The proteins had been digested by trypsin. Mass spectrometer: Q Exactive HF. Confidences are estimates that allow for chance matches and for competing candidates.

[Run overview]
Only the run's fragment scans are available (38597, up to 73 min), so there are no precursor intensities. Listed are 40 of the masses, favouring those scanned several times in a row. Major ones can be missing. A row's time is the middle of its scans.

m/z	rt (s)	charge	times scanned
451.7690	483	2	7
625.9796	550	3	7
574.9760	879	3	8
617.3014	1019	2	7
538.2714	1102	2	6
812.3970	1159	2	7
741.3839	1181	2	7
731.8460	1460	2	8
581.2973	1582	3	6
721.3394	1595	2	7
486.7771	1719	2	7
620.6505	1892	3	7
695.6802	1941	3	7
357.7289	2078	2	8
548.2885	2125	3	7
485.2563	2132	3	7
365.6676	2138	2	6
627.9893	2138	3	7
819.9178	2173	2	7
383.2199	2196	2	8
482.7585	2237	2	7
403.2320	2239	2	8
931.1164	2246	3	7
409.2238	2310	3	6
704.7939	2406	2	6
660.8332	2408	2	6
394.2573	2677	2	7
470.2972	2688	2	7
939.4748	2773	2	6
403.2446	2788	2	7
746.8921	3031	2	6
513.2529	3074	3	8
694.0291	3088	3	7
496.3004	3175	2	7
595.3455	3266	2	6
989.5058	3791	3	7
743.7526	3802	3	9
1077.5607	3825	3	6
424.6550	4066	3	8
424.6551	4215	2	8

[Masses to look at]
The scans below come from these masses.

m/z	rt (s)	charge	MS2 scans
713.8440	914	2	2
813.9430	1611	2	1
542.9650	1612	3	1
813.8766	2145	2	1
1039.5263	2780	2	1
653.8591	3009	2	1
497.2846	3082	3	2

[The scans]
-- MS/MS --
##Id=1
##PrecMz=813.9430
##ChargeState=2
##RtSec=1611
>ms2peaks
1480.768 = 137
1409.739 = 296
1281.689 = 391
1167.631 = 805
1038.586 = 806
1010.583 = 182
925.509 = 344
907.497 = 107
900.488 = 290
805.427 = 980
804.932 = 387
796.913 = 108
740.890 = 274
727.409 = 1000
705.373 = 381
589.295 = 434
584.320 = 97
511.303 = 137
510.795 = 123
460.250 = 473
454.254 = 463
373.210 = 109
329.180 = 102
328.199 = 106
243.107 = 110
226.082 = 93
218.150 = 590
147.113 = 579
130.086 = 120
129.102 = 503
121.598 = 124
What each peak is: -
Likeliest peptide: no reliable match

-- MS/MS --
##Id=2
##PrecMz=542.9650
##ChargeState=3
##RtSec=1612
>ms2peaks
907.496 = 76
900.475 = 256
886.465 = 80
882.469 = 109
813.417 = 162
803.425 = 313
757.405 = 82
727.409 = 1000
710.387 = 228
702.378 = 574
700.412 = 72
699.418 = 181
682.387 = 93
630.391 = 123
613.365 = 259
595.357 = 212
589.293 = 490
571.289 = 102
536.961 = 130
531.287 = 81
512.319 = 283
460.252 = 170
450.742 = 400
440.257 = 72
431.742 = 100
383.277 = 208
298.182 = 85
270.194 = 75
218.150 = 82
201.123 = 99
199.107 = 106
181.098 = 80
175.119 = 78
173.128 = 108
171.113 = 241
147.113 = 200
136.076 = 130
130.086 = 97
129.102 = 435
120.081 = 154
What each peak is: -
Likeliest peptide: unassigned

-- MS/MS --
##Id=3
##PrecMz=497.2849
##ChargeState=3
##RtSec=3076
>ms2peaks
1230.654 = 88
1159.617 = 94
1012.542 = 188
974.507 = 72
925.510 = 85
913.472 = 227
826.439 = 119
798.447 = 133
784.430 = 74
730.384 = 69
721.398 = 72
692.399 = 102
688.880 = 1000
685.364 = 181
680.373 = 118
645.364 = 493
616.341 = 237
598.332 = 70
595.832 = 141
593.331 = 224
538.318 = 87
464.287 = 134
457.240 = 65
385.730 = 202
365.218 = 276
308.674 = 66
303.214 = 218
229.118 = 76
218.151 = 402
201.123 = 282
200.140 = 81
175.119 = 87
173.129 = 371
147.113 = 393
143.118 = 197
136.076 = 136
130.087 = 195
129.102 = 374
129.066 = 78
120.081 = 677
What each peak is:
147.113: y1
218.151: y2
365.218: y3
464.287: y4
593.331: y5
692.399: y6
538.318: y9^2+
595.832: y10^2+
645.364: y11^2+
688.880: y12^2+
201.123: b2
685.364: b6
798.447: b7
129.102: y1-H2O
130.087: y1-NH3
200.140: y2-H2O
680.373: y12-NH3^2+
173.129: a2
229.118: internal VE
120.081: imm F
Likeliest peptide: LSVDRNLVEVFAK 99%

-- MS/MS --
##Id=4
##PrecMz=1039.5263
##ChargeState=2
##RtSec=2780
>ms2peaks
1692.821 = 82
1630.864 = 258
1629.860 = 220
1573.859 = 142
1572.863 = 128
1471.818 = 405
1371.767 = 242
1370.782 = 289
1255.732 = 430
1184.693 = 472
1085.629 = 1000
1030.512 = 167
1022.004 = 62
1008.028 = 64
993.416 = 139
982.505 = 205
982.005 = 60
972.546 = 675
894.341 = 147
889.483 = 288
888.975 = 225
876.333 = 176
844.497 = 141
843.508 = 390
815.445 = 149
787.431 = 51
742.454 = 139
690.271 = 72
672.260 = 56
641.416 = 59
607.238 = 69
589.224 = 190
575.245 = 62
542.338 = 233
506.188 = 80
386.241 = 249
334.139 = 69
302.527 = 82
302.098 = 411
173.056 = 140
What each peak is:
386.241: y4
542.338: y5
641.416: y6
742.454: y7
1085.629: y10
1184.693: y11
1255.732: y12
1370.782: y13
173.056: b2
302.098: b3
506.188: b5
334.139: internal GEF
Likeliest peptide: DGEFGISDAVTEITVRPAAK as its M+2 isotope 90%

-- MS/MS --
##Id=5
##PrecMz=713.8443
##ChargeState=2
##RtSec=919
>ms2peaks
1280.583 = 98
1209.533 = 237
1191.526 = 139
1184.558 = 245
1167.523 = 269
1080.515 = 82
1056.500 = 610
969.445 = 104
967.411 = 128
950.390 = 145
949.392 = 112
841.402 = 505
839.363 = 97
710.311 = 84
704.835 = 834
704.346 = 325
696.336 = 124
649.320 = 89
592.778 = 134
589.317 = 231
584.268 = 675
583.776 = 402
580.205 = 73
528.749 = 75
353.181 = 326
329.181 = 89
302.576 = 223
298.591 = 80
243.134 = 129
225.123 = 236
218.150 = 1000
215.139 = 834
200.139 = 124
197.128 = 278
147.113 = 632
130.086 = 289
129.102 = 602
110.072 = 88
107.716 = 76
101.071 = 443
What each peak is:
147.113: y1
218.150: y2
589.317: y5
704.346: y6
841.402: y7
969.445: y8
1056.500: y9
528.749: y9^2+
1184.558: y10
592.778: y10^2+
649.320: y11^2+
243.134: b2
967.411: b8
1080.515: b9
1209.533: b10
1280.583: b11
129.102: y1-H2O
130.086: y1-NH3
200.139: y2-H2O
329.181: y3-H2O
1167.523: y10-NH3
583.776: y10-H2O^2+
584.268: y10-NH3^2+
225.123: b2-H2O
353.181: b3-H2O
949.392: b8-H2O
950.390: b8-NH3
1191.526: b10-H2O
215.139: a2
704.835: parent-H2O^2+
101.071: imm Q
110.072: imm H
Likeliest peptide: EIQSQHDELEAK 99%

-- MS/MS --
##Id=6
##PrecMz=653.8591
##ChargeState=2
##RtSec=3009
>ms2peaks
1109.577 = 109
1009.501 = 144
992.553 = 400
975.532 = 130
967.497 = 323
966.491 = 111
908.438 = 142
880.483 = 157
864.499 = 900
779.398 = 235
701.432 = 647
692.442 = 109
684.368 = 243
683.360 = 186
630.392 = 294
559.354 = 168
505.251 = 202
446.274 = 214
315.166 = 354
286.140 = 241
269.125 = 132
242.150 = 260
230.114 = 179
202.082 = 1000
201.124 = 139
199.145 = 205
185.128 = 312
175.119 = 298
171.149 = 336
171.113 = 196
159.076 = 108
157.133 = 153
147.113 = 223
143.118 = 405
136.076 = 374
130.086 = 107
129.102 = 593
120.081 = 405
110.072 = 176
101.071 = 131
What each peak is:
175.119: y1
446.274: y4
559.354: y5
630.392: y6
701.432: y7
864.499: y8
992.553: y9
202.082: b2
315.166: b3
975.532: y9-NH3
157.133: internal AL-CO
159.076: internal SA
185.128: internal AL
201.124: internal LS
242.150: internal LQ
101.071: imm Q
136.076: imm Y
Likeliest peptide: SNLQYAALSALR 99%

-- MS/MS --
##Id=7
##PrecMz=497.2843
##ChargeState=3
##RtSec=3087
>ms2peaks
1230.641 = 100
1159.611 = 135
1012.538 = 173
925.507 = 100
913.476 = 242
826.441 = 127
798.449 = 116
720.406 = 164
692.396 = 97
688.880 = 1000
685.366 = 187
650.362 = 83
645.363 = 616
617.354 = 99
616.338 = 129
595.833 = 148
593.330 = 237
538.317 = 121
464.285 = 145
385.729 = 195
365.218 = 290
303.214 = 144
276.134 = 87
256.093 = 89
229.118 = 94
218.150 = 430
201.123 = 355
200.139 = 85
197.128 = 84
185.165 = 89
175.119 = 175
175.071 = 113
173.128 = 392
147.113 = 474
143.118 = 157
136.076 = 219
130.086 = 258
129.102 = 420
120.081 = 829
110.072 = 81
The same precursor as scan 3 and at about the same time. Shared peaks include that scan's y3, y4, y5, y6, y9^2+, y10^2+, y11^2+ and y12^2+.
What each peak is:
147.113: y1
218.150: y2
365.218: y3
464.285: y4
593.330: y5
692.396: y6
538.317: y9^2+
595.833: y10^2+
645.363: y11^2+
688.880: y12^2+
201.123: b2
685.366: b6
798.449: b7
129.102: y1-H2O
130.086: y1-NH3
200.139: y2-H2O
173.128: a2
229.118: internal VE
120.081: imm F
Likeliest peptide: LSVDRNLVEVFAK 99%

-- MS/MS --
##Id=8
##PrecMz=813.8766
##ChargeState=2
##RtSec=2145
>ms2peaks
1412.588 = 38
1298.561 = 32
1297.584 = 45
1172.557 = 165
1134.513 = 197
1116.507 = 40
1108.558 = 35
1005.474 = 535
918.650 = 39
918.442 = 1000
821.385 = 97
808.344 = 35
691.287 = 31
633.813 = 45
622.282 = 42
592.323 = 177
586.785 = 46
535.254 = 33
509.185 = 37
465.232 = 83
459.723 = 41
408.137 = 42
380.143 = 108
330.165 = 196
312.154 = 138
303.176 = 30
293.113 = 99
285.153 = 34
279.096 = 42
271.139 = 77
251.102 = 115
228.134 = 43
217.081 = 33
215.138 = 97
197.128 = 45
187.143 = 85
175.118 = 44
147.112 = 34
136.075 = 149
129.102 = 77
What each peak is:
175.118: y1
303.176: y2
592.323: y5
821.385: y8
918.442: y9
459.723: y9^2+
1005.474: y10
1134.513: y11
1297.584: y12
1412.588: y13
215.138: b2
330.165: b3
1116.507: y11-H2O
197.128: b2-H2O
312.154: b3-H2O
691.287: b6-H2O
187.143: a2
217.081: internal TD
251.102: internal DY-CO
279.096: internal DY
293.113: internal YE
380.143: internal TDY
408.137: internal DYE
509.185: internal TDYE
136.075: imm Y
Likeliest peptide: LTDYESPGGDAAFQR 99%

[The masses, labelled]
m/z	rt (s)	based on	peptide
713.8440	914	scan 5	EIQSQHDELEAK
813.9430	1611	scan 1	unlabelled
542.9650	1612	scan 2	unlabelled
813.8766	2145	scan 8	LTDYESPGGDAAFQR
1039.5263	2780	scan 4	DGEFGISDAVTEITVRPAAK as its M+2 isotope
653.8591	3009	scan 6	SNLQYAALSALR
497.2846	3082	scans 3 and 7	LSVDRNLVEVFAK